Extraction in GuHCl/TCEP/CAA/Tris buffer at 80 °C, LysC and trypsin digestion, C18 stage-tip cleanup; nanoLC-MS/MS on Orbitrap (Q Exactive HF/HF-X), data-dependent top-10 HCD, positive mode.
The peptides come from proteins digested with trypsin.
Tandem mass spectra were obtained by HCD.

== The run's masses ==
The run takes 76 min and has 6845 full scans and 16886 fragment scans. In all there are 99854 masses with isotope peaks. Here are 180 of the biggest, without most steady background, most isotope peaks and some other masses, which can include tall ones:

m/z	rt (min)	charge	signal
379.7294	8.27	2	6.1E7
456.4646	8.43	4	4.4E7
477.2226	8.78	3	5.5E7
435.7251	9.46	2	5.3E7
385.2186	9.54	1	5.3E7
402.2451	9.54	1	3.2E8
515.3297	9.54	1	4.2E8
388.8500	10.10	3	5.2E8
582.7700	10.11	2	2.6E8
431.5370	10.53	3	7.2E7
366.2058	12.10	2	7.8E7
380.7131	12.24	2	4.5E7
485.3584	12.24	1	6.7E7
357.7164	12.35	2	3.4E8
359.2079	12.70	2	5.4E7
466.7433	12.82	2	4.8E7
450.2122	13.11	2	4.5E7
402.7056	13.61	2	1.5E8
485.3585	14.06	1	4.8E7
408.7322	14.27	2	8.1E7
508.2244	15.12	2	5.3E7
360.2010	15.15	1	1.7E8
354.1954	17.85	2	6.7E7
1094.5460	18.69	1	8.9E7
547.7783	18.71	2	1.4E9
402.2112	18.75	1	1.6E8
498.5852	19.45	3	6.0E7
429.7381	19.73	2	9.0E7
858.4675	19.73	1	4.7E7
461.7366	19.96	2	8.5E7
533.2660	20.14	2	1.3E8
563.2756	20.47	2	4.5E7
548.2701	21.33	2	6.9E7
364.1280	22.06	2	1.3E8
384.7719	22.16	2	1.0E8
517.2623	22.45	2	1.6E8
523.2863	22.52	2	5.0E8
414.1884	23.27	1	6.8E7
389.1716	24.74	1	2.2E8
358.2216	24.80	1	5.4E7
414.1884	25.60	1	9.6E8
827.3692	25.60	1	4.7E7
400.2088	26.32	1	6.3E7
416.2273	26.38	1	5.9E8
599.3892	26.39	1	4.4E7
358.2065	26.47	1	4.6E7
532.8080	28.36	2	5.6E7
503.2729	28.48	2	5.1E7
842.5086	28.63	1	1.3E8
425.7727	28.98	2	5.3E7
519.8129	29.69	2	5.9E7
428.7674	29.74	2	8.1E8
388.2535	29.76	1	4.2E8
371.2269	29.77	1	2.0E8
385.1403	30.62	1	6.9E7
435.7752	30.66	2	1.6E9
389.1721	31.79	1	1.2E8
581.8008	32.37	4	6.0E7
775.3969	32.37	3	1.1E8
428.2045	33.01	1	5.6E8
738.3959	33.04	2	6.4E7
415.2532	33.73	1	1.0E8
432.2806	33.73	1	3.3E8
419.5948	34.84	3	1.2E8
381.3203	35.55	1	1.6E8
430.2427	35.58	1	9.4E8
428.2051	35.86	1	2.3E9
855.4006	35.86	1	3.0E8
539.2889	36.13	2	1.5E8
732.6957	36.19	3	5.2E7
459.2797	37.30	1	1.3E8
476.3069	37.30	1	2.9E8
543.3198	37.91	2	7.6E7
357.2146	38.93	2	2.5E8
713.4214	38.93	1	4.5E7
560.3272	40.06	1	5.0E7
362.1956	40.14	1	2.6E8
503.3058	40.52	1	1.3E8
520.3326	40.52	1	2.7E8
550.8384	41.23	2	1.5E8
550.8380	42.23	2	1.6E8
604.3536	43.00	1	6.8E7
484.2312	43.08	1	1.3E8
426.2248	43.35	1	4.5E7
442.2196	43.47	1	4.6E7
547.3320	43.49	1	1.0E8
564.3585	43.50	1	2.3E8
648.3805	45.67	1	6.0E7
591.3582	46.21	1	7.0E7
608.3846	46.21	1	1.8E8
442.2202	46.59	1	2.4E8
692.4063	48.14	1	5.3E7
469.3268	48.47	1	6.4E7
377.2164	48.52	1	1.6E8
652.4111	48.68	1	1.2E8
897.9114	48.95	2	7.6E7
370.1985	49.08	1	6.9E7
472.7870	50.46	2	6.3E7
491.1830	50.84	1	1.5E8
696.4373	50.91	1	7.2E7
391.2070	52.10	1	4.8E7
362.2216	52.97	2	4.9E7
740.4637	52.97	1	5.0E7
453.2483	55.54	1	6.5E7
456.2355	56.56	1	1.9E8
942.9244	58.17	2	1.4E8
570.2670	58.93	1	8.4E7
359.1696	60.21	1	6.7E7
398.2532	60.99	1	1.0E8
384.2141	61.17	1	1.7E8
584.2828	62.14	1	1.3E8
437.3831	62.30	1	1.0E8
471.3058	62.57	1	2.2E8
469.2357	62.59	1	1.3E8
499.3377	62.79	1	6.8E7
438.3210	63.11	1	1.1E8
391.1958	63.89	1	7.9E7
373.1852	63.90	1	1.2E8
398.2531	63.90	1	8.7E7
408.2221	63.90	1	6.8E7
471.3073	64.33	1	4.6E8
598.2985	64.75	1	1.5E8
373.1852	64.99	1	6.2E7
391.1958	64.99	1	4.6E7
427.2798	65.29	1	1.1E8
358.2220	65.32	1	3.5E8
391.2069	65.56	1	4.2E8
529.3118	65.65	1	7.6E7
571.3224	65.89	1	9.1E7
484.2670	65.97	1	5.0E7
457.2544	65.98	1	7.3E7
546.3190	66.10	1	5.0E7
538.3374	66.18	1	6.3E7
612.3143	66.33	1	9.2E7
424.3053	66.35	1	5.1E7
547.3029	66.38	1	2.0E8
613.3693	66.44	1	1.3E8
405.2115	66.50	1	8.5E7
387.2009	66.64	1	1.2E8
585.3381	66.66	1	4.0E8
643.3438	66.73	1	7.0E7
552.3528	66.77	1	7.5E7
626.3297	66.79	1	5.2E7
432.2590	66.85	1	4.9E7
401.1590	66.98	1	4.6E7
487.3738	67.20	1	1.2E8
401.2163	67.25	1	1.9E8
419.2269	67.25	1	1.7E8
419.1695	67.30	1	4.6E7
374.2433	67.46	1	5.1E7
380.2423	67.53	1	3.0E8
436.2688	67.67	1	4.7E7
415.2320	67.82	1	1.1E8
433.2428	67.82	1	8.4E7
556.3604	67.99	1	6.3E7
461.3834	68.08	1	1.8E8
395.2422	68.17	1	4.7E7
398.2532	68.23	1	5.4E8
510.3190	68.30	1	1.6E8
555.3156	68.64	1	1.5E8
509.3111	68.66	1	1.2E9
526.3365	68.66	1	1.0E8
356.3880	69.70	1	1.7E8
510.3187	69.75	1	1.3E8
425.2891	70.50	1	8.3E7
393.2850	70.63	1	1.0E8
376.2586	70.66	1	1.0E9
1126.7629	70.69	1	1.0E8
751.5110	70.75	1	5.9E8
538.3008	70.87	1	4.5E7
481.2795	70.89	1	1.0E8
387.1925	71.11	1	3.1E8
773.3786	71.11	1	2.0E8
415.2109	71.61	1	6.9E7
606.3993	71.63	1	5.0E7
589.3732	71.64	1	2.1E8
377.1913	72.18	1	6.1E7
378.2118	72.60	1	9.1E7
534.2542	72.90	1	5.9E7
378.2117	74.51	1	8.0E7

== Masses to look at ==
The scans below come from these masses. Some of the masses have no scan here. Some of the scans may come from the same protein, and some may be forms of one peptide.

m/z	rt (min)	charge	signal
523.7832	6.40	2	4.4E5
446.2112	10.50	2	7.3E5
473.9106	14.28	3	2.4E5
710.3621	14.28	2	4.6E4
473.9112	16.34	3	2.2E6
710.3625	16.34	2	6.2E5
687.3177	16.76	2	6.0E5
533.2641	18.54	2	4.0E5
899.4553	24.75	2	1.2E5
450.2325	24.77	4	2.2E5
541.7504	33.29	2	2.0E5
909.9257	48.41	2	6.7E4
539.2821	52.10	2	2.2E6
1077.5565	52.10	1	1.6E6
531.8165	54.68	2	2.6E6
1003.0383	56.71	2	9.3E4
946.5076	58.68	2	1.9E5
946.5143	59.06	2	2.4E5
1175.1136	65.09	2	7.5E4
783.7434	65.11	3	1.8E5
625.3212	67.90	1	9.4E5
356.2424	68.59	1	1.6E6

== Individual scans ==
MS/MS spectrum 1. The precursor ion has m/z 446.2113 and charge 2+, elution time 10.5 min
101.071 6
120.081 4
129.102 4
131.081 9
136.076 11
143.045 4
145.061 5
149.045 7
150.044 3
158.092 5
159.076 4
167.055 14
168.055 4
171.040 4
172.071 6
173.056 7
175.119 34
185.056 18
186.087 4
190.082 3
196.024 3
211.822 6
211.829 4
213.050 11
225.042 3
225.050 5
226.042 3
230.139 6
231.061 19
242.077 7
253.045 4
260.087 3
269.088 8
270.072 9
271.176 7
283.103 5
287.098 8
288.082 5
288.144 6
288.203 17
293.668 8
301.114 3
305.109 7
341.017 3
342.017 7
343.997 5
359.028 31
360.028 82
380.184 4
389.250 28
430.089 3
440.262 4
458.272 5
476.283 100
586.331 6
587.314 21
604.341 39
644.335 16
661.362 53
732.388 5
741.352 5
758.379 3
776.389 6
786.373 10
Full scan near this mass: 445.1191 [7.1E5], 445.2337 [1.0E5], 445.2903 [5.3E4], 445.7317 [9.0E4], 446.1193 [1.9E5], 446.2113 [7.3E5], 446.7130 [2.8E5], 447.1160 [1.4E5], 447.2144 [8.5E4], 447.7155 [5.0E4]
What it could be:
1. DDGQSTLR [confident, 99%]
Annotated peaks: y1+ (175.119), y2+ (288.203), y3+ (389.250), y4+ (476.283), y5+ (604.341), y6+ (661.362), y7+ (776.389), b2+ (231.061), b3+ (288.082), y1-NH3+ (158.092), y2-NH3+ (271.176), y4-H2O+ (458.272), y5-H2O+ (586.331), y5-NH3+ (587.314), y5-H2O++ (293.668), y6-NH3+ (644.335), y7-H2O+ (758.379), y7-NH3++ (380.184), b2-H2O+ (213.050), b3-H2O+ (270.072), a3+ (260.087), int(DG-CO) (145.061), int(DG) (173.056), int(GQ) (186.087), int(DGQ) (301.114), imm. Q (101.071)

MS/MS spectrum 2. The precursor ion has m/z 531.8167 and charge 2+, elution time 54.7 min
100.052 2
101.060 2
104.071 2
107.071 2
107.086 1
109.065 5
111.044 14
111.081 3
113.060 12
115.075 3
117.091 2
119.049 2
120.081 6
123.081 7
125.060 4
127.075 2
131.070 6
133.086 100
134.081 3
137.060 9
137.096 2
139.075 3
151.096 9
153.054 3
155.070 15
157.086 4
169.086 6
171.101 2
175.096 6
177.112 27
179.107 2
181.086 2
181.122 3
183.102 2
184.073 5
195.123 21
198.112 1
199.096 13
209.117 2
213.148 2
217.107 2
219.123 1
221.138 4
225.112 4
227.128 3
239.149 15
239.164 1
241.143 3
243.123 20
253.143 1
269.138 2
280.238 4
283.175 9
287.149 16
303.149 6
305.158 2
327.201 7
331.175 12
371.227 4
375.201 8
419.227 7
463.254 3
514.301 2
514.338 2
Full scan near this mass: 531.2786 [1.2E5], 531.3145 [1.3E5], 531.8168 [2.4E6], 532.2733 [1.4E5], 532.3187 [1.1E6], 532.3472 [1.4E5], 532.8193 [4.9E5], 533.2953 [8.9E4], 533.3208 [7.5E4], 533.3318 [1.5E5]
What it could be: none found

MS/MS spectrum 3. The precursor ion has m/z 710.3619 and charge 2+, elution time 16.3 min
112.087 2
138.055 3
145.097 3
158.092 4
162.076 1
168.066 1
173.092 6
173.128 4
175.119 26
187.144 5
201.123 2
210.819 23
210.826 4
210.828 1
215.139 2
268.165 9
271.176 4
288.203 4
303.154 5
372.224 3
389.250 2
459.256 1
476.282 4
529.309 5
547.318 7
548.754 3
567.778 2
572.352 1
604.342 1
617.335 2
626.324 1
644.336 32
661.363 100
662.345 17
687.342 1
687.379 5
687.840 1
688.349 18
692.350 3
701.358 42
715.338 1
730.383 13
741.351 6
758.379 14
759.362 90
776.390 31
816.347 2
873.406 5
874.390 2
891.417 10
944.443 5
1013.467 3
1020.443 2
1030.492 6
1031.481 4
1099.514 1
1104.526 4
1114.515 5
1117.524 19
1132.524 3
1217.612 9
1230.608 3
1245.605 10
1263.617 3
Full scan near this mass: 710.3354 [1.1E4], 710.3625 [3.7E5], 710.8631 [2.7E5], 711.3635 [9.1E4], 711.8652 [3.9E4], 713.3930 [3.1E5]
Relative to scan 1, the neutral mass is about 528.30 Da heavier. Recurring here: scan 1's y1+, y2+, y3+, y4+, y5+, y6+ and y7+. Shifted by that mass: that scan's b2+ to 759.362 (b7+ here).
What it could be:
1. ATISRDDGQSTLR [confident, 99%]
Annotated peaks: y1+ (175.119), y2+ (288.203), y3+ (389.250), y4+ (476.282), y5+ (604.342), y6+ (661.363), y7+ (776.390), y8+ (891.417), y10++ (567.778), b2+ (173.092), b5+ (529.309), b6+ (644.336), b7+ (759.362), b9+ (944.443), b10+ (1031.481), b11+ (1132.524), b12+ (1245.605), y1-NH3+ (158.092), y2-NH3+ (271.176), y3-NH3+ (372.224), y4-NH3+ (459.256), y7-H2O+ (758.379), y8-H2O+ (873.406), y8-NH3+ (874.390), y9-NH3+ (1030.492), y10-NH3+ (1117.524), y11-NH3+ (1230.608), b3-H2O+ (268.165), b6-H2O+ (626.324), b7-H2O+ (741.351), b10-H2O+ (1013.467), b11-H2O+ (1114.515), a2+ (145.097), a11+ (1104.526), a12+ (1217.612), precursor-H2O++ (701.358), int(IS-CO) (173.128), int(TI-CO) (187.144), int(IS) (201.123), int(TI) (215.139), imm. R-NH3 (112.087)

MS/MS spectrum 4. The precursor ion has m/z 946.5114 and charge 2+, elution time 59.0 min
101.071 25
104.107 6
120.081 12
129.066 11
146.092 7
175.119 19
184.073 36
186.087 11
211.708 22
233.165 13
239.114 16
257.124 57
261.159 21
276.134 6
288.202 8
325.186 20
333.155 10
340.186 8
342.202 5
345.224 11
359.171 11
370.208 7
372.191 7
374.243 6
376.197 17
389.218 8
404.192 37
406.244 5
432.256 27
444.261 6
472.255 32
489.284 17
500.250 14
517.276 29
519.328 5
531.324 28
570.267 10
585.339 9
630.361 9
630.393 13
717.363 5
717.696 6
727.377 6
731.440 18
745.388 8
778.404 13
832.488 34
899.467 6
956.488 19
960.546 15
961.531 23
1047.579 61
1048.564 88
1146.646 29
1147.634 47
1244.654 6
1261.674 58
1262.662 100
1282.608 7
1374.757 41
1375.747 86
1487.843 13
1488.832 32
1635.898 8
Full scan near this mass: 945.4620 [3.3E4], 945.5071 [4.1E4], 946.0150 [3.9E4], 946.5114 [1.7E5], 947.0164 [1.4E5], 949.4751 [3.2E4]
What it could be:
1. AGQFLLDVSQ(deam)TTVVSGIR [probable, 90%]
Annotated peaks: y1+ (175.119), y2+ (288.202), y3+ (345.224), y4+ (432.256), y5+ (531.324), y6+ (630.393), y7+ (731.440), y8+ (832.488), y9+ (961.531), y10+ (1048.564), y11+ (1147.634), y12+ (1262.662), y13+ (1375.747), y14+ (1488.832), y15+ (1635.898), b2+ (129.066), b3+ (257.124), b4+ (404.192), b5+ (517.276), b6+ (630.361), b7+ (745.388), y12-H2O+ (1244.654), b3-H2O+ (239.114), b5-NH3+ (500.250), b7-H2O+ (727.377), a2+ (101.071), a4+ (376.197), a5+ (489.284), int(GQ) (186.087), int(FL-CO) (233.165), int(FL) (261.159), int(QF) (276.134), int(GQF) (333.155), int(LLD) (342.202), int(FLL) (374.243), int(QFL) (389.218), imm. F (120.081)

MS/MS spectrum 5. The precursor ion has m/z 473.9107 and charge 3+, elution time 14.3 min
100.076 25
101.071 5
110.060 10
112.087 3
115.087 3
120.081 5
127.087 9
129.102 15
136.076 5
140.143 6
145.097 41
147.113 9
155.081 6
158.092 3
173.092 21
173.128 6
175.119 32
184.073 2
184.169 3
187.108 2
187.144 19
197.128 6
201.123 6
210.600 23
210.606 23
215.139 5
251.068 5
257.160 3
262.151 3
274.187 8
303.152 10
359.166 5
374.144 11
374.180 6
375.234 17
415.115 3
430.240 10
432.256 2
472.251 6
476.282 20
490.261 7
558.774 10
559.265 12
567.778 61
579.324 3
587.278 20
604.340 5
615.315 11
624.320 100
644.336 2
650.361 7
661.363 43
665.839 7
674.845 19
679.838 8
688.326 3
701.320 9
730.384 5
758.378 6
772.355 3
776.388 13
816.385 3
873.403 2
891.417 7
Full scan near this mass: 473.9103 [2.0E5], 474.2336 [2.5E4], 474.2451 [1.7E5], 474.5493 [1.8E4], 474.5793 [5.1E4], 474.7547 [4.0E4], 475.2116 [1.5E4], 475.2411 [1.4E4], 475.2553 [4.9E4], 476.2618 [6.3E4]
Same neutral mass as scan 3, at another charge, but 2 min earlier. The peaks in common include scan 3's b6+, y1+, y4+, y5+, y6+, y7+, y8+ and y10++.
What it could be:
1. ATISRDDGQSTLR [confident, 98%]
Annotated peaks: y1+ (175.119), y4+ (476.282), y5+ (604.340), y6+ (661.363), y7+ (776.388), y8+ (891.417), y10++ (567.778), y11++ (624.320), y12++ (674.845), b2+ (173.092), b6+ (644.336), b8+ (816.385), y1-NH3+ (158.092), y7-H2O+ (758.378), y8-H2O+ (873.403), y10-H2O++ (558.774), y10-NH3++ (559.265), y11-H2O++ (615.315), y12-H2O++ (665.839), b2-H2O+ (155.081), a2+ (145.097), int(IS-CO) (173.128), int(TI-CO) (187.144), int(TI-H2O) (197.128), int(IS) (201.123), int(TI) (215.139), int(SRD) (359.166), int(ISRD) (472.251), imm. Q (101.071), imm. R-NH3 (112.087)

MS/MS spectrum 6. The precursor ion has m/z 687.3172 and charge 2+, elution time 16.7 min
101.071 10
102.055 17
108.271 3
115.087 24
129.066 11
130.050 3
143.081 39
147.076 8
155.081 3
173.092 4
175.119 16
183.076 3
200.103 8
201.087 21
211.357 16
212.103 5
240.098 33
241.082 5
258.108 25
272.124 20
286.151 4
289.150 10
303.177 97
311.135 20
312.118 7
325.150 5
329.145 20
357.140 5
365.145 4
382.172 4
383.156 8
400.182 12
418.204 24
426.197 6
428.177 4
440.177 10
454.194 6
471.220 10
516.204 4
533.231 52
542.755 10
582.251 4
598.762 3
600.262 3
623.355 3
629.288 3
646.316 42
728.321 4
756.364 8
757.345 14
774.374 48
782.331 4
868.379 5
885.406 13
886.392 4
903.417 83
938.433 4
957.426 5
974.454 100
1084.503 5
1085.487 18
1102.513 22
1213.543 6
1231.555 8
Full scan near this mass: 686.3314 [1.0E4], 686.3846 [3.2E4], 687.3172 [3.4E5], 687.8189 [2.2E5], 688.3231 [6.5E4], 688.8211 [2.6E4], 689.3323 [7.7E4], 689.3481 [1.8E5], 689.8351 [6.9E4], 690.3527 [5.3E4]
What it could be:
1. AAEQAEQIDDQR [likely, 75%]
2. anything else [unlikely, 25%]
Annotated peaks: y1+ (175.119), y2+ (303.177), y3+ (418.204), y4+ (533.231), y5+ (646.316), y6+ (774.374), y7+ (903.417), y8+ (974.454), y9+ (1102.513), y10+ (1231.555), b2+ (143.081), b3+ (272.124), b4+ (400.182), b5+ (471.220), b6+ (600.262), b7+ (728.321), y2-NH3+ (286.151), y4-NH3+ (516.204), y5-NH3+ (629.288), y6-H2O+ (756.364), y6-NH3+ (757.345), y7-H2O+ (885.406), y7-NH3+ (886.392), y8-NH3+ (957.426), y9-H2O+ (1084.503), y9-NH3+ (1085.487), y9-H2O++ (542.755), y10-H2O+ (1213.543), b4-H2O+ (382.172), b4-NH3+ (383.156), b5-NH3+ (454.194), b6-H2O+ (582.251), a2+ (115.087), int(AE-CO) (173.092), int(AE-H2O) (183.076), int(QA) (200.103), int(AE) (201.087), int(EQ-H2O) (240.098), int(EQ) (258.108), int(AEQ-H2O) (311.135), int(AEQ) (329.145), imm. Q (101.071), imm. E (102.055)

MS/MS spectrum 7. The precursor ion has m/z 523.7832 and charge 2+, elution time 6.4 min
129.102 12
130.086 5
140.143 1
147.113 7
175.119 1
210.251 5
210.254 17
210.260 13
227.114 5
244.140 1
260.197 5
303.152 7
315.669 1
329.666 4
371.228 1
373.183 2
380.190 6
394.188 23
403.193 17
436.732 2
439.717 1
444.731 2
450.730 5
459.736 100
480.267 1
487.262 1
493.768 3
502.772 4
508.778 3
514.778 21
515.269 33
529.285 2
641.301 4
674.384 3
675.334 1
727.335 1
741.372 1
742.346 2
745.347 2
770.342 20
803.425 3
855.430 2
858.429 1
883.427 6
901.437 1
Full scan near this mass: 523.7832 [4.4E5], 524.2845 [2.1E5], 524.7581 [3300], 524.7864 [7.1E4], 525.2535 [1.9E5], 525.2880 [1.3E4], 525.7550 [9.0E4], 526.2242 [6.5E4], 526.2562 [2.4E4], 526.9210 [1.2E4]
What it could be:
1. SREREQ(deam)IK [confident, 99%]
Annotated peaks: y1+ (147.113), y2+ (260.197), y5+ (674.384), y6+ (803.425), y7++ (480.267), b2+ (244.140), b3+ (373.183), b4+ (529.285), b5++ (329.666), b6++ (394.188), b7++ (450.730), y1-H2O+ (129.102), y1-NH3+ (130.086), y3-H2O+ (371.228), b2-NH3+ (227.114), b5-NH3+ (641.301), b6-NH3+ (770.342), b7-NH3+ (883.427), precursor-H2O++ (514.778), precursor-NH3++ (515.269)

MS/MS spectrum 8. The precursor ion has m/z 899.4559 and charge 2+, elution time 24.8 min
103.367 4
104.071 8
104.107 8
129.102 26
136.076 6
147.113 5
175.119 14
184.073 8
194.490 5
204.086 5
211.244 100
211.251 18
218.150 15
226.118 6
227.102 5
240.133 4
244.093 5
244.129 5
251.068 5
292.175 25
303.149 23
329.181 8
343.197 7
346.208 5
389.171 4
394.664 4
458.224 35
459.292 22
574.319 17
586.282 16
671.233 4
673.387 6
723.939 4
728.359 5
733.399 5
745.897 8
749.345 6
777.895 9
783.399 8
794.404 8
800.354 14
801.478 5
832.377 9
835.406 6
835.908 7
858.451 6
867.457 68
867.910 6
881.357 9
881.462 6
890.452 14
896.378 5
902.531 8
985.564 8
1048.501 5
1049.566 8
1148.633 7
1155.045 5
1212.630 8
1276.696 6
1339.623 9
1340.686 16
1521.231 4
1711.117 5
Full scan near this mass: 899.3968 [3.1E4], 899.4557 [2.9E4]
What it could be:
1. KDVDGAYM(ox)TKVDLQAK [confident, 99%]
Annotated peaks: y1+ (147.113), y2+ (218.150), y3+ (346.208), y4+ (459.292), y5+ (574.319), y6+ (673.387), y7+ (801.478), y8+ (902.531), y9+ (1049.566), y10+ (1212.630), y12+ (1340.686), y13++ (728.359), y14++ (777.895), y15++ (835.406), b2+ (244.129), b3+ (343.197), b4+ (458.224), b6+ (586.282), b7+ (749.345), b8+ (896.378), b12+ (1339.623), y1-H2O+ (129.102), y3-NH3+ (329.181), y9-CH4SO+ (985.564), y10-CH4SO+ (1148.633), y12-CH4SO+ (1276.696), y14-CH4SO++ (745.897), b2-H2O+ (226.118), b2-NH3+ (227.102), b8-CH4SO+ (832.377), precursor-CH4SO++ (867.457), precursor-H2O++ (890.452), int(DGA) (244.093), imm. Y (136.076), y15++ 13C (835.908)

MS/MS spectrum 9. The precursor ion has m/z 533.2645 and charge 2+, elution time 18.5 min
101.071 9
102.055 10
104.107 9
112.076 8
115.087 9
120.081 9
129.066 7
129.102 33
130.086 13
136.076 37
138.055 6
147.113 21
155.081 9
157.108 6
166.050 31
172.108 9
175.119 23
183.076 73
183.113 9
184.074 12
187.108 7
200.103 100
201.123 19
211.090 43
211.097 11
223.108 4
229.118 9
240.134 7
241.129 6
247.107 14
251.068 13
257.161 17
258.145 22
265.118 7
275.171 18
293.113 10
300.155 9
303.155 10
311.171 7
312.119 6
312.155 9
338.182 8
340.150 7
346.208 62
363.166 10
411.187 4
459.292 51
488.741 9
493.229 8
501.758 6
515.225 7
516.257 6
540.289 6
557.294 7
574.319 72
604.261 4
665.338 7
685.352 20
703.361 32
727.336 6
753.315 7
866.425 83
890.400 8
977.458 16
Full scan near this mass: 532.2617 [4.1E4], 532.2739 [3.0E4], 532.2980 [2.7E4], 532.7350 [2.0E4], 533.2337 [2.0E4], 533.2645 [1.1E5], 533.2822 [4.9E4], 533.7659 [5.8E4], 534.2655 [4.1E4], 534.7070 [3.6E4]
What it could be:
1. AQYEDIAQK [confident, 99%]
Annotated peaks: y1+ (147.113), y2+ (275.171), y3+ (346.208), y4+ (459.292), y5+ (574.319), y6+ (703.361), y7+ (866.425), b2+ (200.103), b3+ (363.166), y1-H2O+ (129.102), y1-NH3+ (130.086), y2-H2O+ (257.161), y2-NH3+ (258.145), y5-NH3+ (557.294), y6-H2O+ (685.352), y8-NH3+ (977.458), y8-H2O++ (488.741), b2-NH3+ (183.076), a2+ (172.108), int(DI-CO) (201.123), int(DI) (229.118), int(YE-CO) (265.118), int(YE) (293.113), int(DIA) (300.155), imm. Q (101.071), imm. E (102.055), imm. Y (136.076)

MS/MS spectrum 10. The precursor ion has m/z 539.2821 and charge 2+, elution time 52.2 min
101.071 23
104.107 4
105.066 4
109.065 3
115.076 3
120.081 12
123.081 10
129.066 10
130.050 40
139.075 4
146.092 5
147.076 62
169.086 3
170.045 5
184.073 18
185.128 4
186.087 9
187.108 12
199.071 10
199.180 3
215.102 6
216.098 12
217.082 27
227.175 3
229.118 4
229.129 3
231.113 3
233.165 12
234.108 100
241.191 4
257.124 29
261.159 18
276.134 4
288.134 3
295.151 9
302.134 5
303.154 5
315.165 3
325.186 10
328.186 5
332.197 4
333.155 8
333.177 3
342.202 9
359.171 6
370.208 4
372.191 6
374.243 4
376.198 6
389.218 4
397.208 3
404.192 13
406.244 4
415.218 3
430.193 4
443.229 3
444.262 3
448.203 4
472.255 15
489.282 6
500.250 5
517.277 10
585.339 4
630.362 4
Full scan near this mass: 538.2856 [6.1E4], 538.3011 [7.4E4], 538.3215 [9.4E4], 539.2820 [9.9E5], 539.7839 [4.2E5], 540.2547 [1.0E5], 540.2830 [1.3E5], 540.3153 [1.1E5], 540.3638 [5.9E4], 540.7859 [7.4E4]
Against scan 4, this peptide measures about 814.46 Da lighter. Shared peaks include that scan's b2+, b3+, b4+, b5+ and b6+. Shifted by that mass: scan 4's y9+ to 147.076 (y1+ here), y10+ to 234.108 (y2+ here), y11+ to 333.177 (y3+ here), y12+ to 448.203 (y4+ here).
What it could be:
1. AGQFLLDVSQ [confident, 99%]
Annotated peaks: y1+ (147.076), y2+ (234.108), y3+ (333.177), y4+ (448.203), b2+ (129.066), b3+ (257.124), b4+ (404.192), b5+ (517.277), b6+ (630.362), y1-NH3+ (130.050), y2-H2O+ (216.098), y2-NH3+ (217.082), y3-H2O+ (315.165), y4-H2O+ (430.193), b5-NH3+ (500.250), a2+ (101.071), a3+ (229.129), a4+ (376.198), a5+ (489.282), int(GQ) (186.087), int(VS) (187.108), int(LL-CO) (199.180), int(DV) (215.102), int(LL) (227.175), int(LD) (229.118), int(FL-CO) (233.165), int(FL) (261.159), int(QF) (276.134), int(DVS) (302.134), int(LDV) (328.186), int(GQF) (333.155), int(LLD) (342.202), int(FLL) (374.243), int(QFL) (389.218), int(LDVS) (415.218), imm. F (120.081)

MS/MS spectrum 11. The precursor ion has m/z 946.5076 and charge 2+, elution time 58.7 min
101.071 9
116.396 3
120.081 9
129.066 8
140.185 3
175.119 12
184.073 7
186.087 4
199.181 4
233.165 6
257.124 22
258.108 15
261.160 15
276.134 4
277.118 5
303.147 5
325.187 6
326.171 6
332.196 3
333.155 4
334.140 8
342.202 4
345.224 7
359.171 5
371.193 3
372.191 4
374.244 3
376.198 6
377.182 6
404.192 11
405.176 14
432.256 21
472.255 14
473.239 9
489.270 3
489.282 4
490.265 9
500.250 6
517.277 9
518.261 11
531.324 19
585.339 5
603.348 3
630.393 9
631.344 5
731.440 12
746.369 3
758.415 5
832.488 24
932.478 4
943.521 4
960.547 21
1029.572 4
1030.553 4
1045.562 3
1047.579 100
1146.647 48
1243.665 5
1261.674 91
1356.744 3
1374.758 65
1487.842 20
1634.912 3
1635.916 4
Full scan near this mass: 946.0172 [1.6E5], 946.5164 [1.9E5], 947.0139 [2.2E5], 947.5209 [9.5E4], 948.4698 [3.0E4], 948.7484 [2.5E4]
Same precursor as scan 4 and at about the same time. A modification may sit on another residue here, which would move the fragments between the two sites. Recurring here: scan 4's b2+, y1+, y3+, y4+, y5+, y6+, y7+ and y8+.
What it could be:
1. AGQ(deam)FLLDVSQTTVVSGIR [confident, 98%]
Annotated peaks: y1+ (175.119), y3+ (345.224), y4+ (432.256), y5+ (531.324), y6+ (630.393), y7+ (731.440), y8+ (832.488), y9+ (960.547), y10+ (1047.579), y11+ (1146.647), y12+ (1261.674), y13+ (1374.758), y14+ (1487.842), y15+ (1634.912), b2+ (129.066), b3+ (258.108), b4+ (405.176), b5+ (518.261), b6+ (631.344), b7+ (746.369), b9+ (932.478), y9-NH3+ (943.521), y10-H2O+ (1029.572), y10-NH3+ (1030.553), y12-H2O+ (1243.665), y13-H2O+ (1356.744), b5-H2O+ (500.250), a2+ (101.071), a4+ (377.182), a5+ (490.265), a6+ (603.348), int(FL-CO) (233.165), int(FL) (261.160), int(Q(deam)F) (277.118), int(GQ(deam)F) (334.140), int(LLD) (342.202), int(FLL) (374.244), int(FLLD) (489.270), imm. F (120.081), y15+ 13C (1635.916)

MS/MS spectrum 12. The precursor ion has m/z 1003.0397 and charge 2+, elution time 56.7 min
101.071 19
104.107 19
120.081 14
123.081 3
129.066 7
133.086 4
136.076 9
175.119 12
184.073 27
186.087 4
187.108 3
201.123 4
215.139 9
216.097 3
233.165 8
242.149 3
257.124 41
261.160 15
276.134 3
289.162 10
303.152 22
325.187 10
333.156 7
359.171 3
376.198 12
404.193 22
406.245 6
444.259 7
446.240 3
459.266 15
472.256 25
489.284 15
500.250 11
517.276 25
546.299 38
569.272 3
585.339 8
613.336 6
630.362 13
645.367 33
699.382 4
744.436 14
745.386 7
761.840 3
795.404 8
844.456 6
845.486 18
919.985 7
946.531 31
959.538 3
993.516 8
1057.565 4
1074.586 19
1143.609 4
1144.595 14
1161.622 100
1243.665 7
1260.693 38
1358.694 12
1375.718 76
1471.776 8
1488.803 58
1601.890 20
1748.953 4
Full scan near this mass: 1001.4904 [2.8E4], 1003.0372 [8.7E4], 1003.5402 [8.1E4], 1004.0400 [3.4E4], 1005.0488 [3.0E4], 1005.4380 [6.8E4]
Relative to scan 10, the neutral mass is about 927.52 Da heavier. Recurring here: that scan's b2+, b3+, b4+, b5+ and b6+. Moved by the same mass: that scan's y1+ to 1074.586 (y10+ here), y2+ to 1161.622 (y11+ here), y3+ to 1260.693 (y12+ here), y4+ to 1375.718 (y13+ here).
What it could be:
1. AGQFLLDVSQTTVVSGIRN [confident, 99%]
Annotated peaks: y2+ (289.162), y4+ (459.266), y5+ (546.299), y6+ (645.367), y7+ (744.436), y8+ (845.486), y9+ (946.531), y10+ (1074.586), y11+ (1161.622), y12+ (1260.693), y13+ (1375.718), y14+ (1488.803), y15+ (1601.890), y16+ (1748.953), b2+ (129.066), b3+ (257.124), b4+ (404.193), b5+ (517.276), b6+ (630.362), b7+ (745.386), b8+ (844.456), y10-NH3+ (1057.565), y11-H2O+ (1143.609), y11-NH3+ (1144.595), y12-NH3+ (1243.665), y13-NH3+ (1358.694), y14-NH3+ (1471.776), b5-NH3+ (500.250), b6-NH3+ (613.336), a2+ (101.071), a4+ (376.198), a5+ (489.284), int(GQ) (186.087), int(VS) (187.108), int(TV) (201.123), int(SQ) (216.097), int(FL-CO) (233.165), int(FL) (261.160), int(QF) (276.134), int(GQF) (333.156), int(GQFL) (446.240), imm. F (120.081)

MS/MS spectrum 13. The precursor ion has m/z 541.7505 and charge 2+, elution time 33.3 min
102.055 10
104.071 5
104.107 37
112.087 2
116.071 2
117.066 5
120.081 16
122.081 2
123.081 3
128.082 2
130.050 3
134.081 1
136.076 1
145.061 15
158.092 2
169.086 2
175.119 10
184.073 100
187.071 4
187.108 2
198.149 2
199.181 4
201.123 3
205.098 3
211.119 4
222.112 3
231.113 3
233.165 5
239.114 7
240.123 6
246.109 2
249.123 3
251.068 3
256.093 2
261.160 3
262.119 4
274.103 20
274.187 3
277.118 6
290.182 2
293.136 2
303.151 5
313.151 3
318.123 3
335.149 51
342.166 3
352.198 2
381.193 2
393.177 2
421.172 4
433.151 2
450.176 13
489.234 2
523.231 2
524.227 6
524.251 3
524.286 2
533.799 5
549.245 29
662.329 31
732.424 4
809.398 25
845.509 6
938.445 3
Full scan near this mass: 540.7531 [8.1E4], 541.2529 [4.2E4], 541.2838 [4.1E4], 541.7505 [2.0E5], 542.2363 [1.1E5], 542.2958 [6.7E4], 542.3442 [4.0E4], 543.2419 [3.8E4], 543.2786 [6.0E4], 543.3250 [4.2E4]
What it could be:
1. SGEFLVDC(cam)R [confident, 99%]
Annotated peaks: y1+ (175.119), y2+ (335.149), y3+ (450.176), y4+ (549.245), y5+ (662.329), y6+ (809.398), y7+ (938.445), b2+ (145.061), b3+ (274.103), b4+ (421.172), y1-NH3+ (158.092), y2-NH3+ (318.123), y3-NH3+ (433.151), y8-H2O++ (489.234), b3-H2O+ (256.093), a2+ (117.066), a3+ (246.109), a4+ (393.177), int(GE) (187.071), int(FL-CO) (233.165), int(EF-CO) (249.123), int(FL) (261.160), int(EF) (277.118), imm. E (102.055), imm. R-NH3 (112.087), imm. F (120.081)

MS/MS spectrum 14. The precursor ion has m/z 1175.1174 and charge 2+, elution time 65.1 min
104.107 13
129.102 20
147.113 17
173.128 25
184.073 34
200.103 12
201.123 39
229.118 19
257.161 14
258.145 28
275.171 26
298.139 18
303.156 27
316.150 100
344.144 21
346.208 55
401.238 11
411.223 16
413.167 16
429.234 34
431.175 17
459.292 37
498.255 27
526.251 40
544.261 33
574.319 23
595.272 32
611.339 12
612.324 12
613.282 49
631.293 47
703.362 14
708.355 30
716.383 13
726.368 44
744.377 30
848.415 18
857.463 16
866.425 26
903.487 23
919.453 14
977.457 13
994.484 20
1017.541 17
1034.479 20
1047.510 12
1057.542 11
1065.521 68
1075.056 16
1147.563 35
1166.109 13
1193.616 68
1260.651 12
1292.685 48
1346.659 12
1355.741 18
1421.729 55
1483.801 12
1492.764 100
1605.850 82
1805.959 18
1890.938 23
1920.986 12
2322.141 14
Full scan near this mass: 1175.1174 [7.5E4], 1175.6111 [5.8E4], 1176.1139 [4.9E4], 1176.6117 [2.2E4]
Compared with scan 9, the neutral mass is about 1283.71 Da heavier. The peaks in common include that scan's y1+, y2+, y3+, y4+, y5+, y6+ and y7+. Moved by the same mass: that scan's b2+ to 1483.801 (b14+ here).
What it could be:
1. SLDLDSIIAEVKAQYEDIAQK [confident, 99%]
Annotated peaks: y1+ (147.113), y2+ (275.171), y3+ (346.208), y4+ (459.292), y5+ (574.319), y6+ (703.362), y7+ (866.425), y8+ (994.484), y9+ (1065.521), y10+ (1193.616), y11+ (1292.685), y12+ (1421.729), y13+ (1492.764), y14+ (1605.850), y16+ (1805.959), y16++ (903.487), y17+ (1920.986), y18++ (1017.541), y19++ (1075.056), b2+ (201.123), b3+ (316.150), b4+ (429.234), b5+ (544.261), b6+ (631.293), b7+ (744.377), b8+ (857.463), b10+ (1057.542), b13+ (1355.741), b14+ (1483.801), b17+ (1890.938), y1-H2O+ (129.102), y2-H2O+ (257.161), y2-NH3+ (258.145), y7-H2O+ (848.415), y8-NH3+ (977.457), y9-H2O+ (1047.510), b3-H2O+ (298.139), b4-H2O+ (411.223), b5-H2O+ (526.251), b6-H2O+ (613.282), b7-H2O+ (726.368), a2+ (173.128), a4+ (401.238), a7+ (716.383), precursor-H2O++ (1166.109), int(AQ) (200.103), int(LD) (229.118), int(DLD) (344.144), int(DLDS) (431.175)

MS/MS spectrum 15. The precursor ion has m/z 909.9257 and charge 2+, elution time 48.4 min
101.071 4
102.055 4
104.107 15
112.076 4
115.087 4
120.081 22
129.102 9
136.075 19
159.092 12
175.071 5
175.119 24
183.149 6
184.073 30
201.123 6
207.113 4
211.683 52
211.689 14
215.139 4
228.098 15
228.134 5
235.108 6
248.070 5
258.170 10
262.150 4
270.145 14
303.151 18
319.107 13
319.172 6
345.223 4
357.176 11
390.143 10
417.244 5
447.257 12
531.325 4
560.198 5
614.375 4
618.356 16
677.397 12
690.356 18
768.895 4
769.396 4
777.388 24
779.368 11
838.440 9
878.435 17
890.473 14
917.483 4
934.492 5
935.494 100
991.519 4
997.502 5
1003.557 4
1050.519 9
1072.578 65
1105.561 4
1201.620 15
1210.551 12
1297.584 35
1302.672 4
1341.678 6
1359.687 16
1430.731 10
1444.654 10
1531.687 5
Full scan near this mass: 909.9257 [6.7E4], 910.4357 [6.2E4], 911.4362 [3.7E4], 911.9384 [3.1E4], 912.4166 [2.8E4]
What it could be:
1. SSLSFSC(cam)DPGYSLVGSR [probable, 90%]
Annotated peaks: y1+ (175.119), y2+ (262.150), y3+ (319.172), y5+ (531.325), y6+ (618.356), y8+ (838.440), y9+ (935.494), y10+ (1050.519), y11+ (1210.551), y12+ (1297.584), y13+ (1444.654), y14+ (1531.687), b2+ (175.071), y9-H2O+ (917.483), b3-H2O+ (270.145), b4-H2O+ (357.176), imm. F (120.081), imm. Y (136.075)

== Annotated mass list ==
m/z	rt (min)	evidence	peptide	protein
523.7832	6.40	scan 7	SREREQ(deam)IK	KRT1 of Homo sapiens (or a close relative), a contaminant
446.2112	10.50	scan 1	DDGQSTLR	VH1
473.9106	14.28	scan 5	ATISRDDGQSTLR	VH1
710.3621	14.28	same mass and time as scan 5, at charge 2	ATISRDDGQSTLR	VH1
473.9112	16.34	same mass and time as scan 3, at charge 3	ATISRDDGQSTLR	VH1
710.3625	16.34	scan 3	ATISRDDGQSTLR	VH1
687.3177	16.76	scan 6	AAEQAEQIDDQR (uncertain)	-
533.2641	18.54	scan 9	AQYEDIAQK	KRT1 of Homo sapiens (or a close relative), a contaminant
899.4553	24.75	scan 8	KDVDGAYM(ox)TKVDLQAK	KRT1 of Homo sapiens (or a close relative), a contaminant
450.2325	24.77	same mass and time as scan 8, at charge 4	KDVDGAYM(ox)TKVDLQAK	KRT1 of Homo sapiens (or a close relative), a contaminant
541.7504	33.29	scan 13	SGEFLVDC(cam)R	CTSEAL
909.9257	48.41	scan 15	SSLSFSC(cam)DPGYSLVGSR	APOH
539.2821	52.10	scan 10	AGQFLLDVSQ	Apovitellenin-1 (P02659)
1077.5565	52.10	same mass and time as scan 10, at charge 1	AGQFLLDVSQ	Apovitellenin-1 (P02659)
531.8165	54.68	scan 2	no label	-
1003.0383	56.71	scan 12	AGQFLLDVSQTTVVSGIRN	Apovitellenin-1 (P02659)
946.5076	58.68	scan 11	AGQ(deam)FLLDVSQTTVVSGIR	Apovitellenin-1 (P02659)
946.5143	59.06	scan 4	AGQFLLDVSQ(deam)TTVVSGIR	Apovitellenin-1 (P02659)
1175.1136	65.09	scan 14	SLDLDSIIAEVKAQYEDIAQK	KRT1 of Homo sapiens (or a close relative), a contaminant
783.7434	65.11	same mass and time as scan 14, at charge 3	SLDLDSIIAEVKAQYEDIAQK	KRT1 of Homo sapiens (or a close relative), a contaminant
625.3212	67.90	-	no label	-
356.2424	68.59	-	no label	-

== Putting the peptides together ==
- Scans 1, 3 and 5: 2 peptides of VH1 protein (VH1, A2N887, Gallus gallus). These scans cover residues 87-99 of its 120 residues.
- Scans 4, 10, 11 and 12: 3 peptides of Apovitellenin-1 (P02659, Gallus gallus). These scans cover residues 57-75 of its 106 residues.
- Scans 7, 8, 9 and 14: 4 peptides of Keratin, type II cytoskeletal 1 (KRT1, P04264, Homo sapiens), a common contaminant. These scans cover residues 178-185, 289-304 and 344-364 of its 644 residues.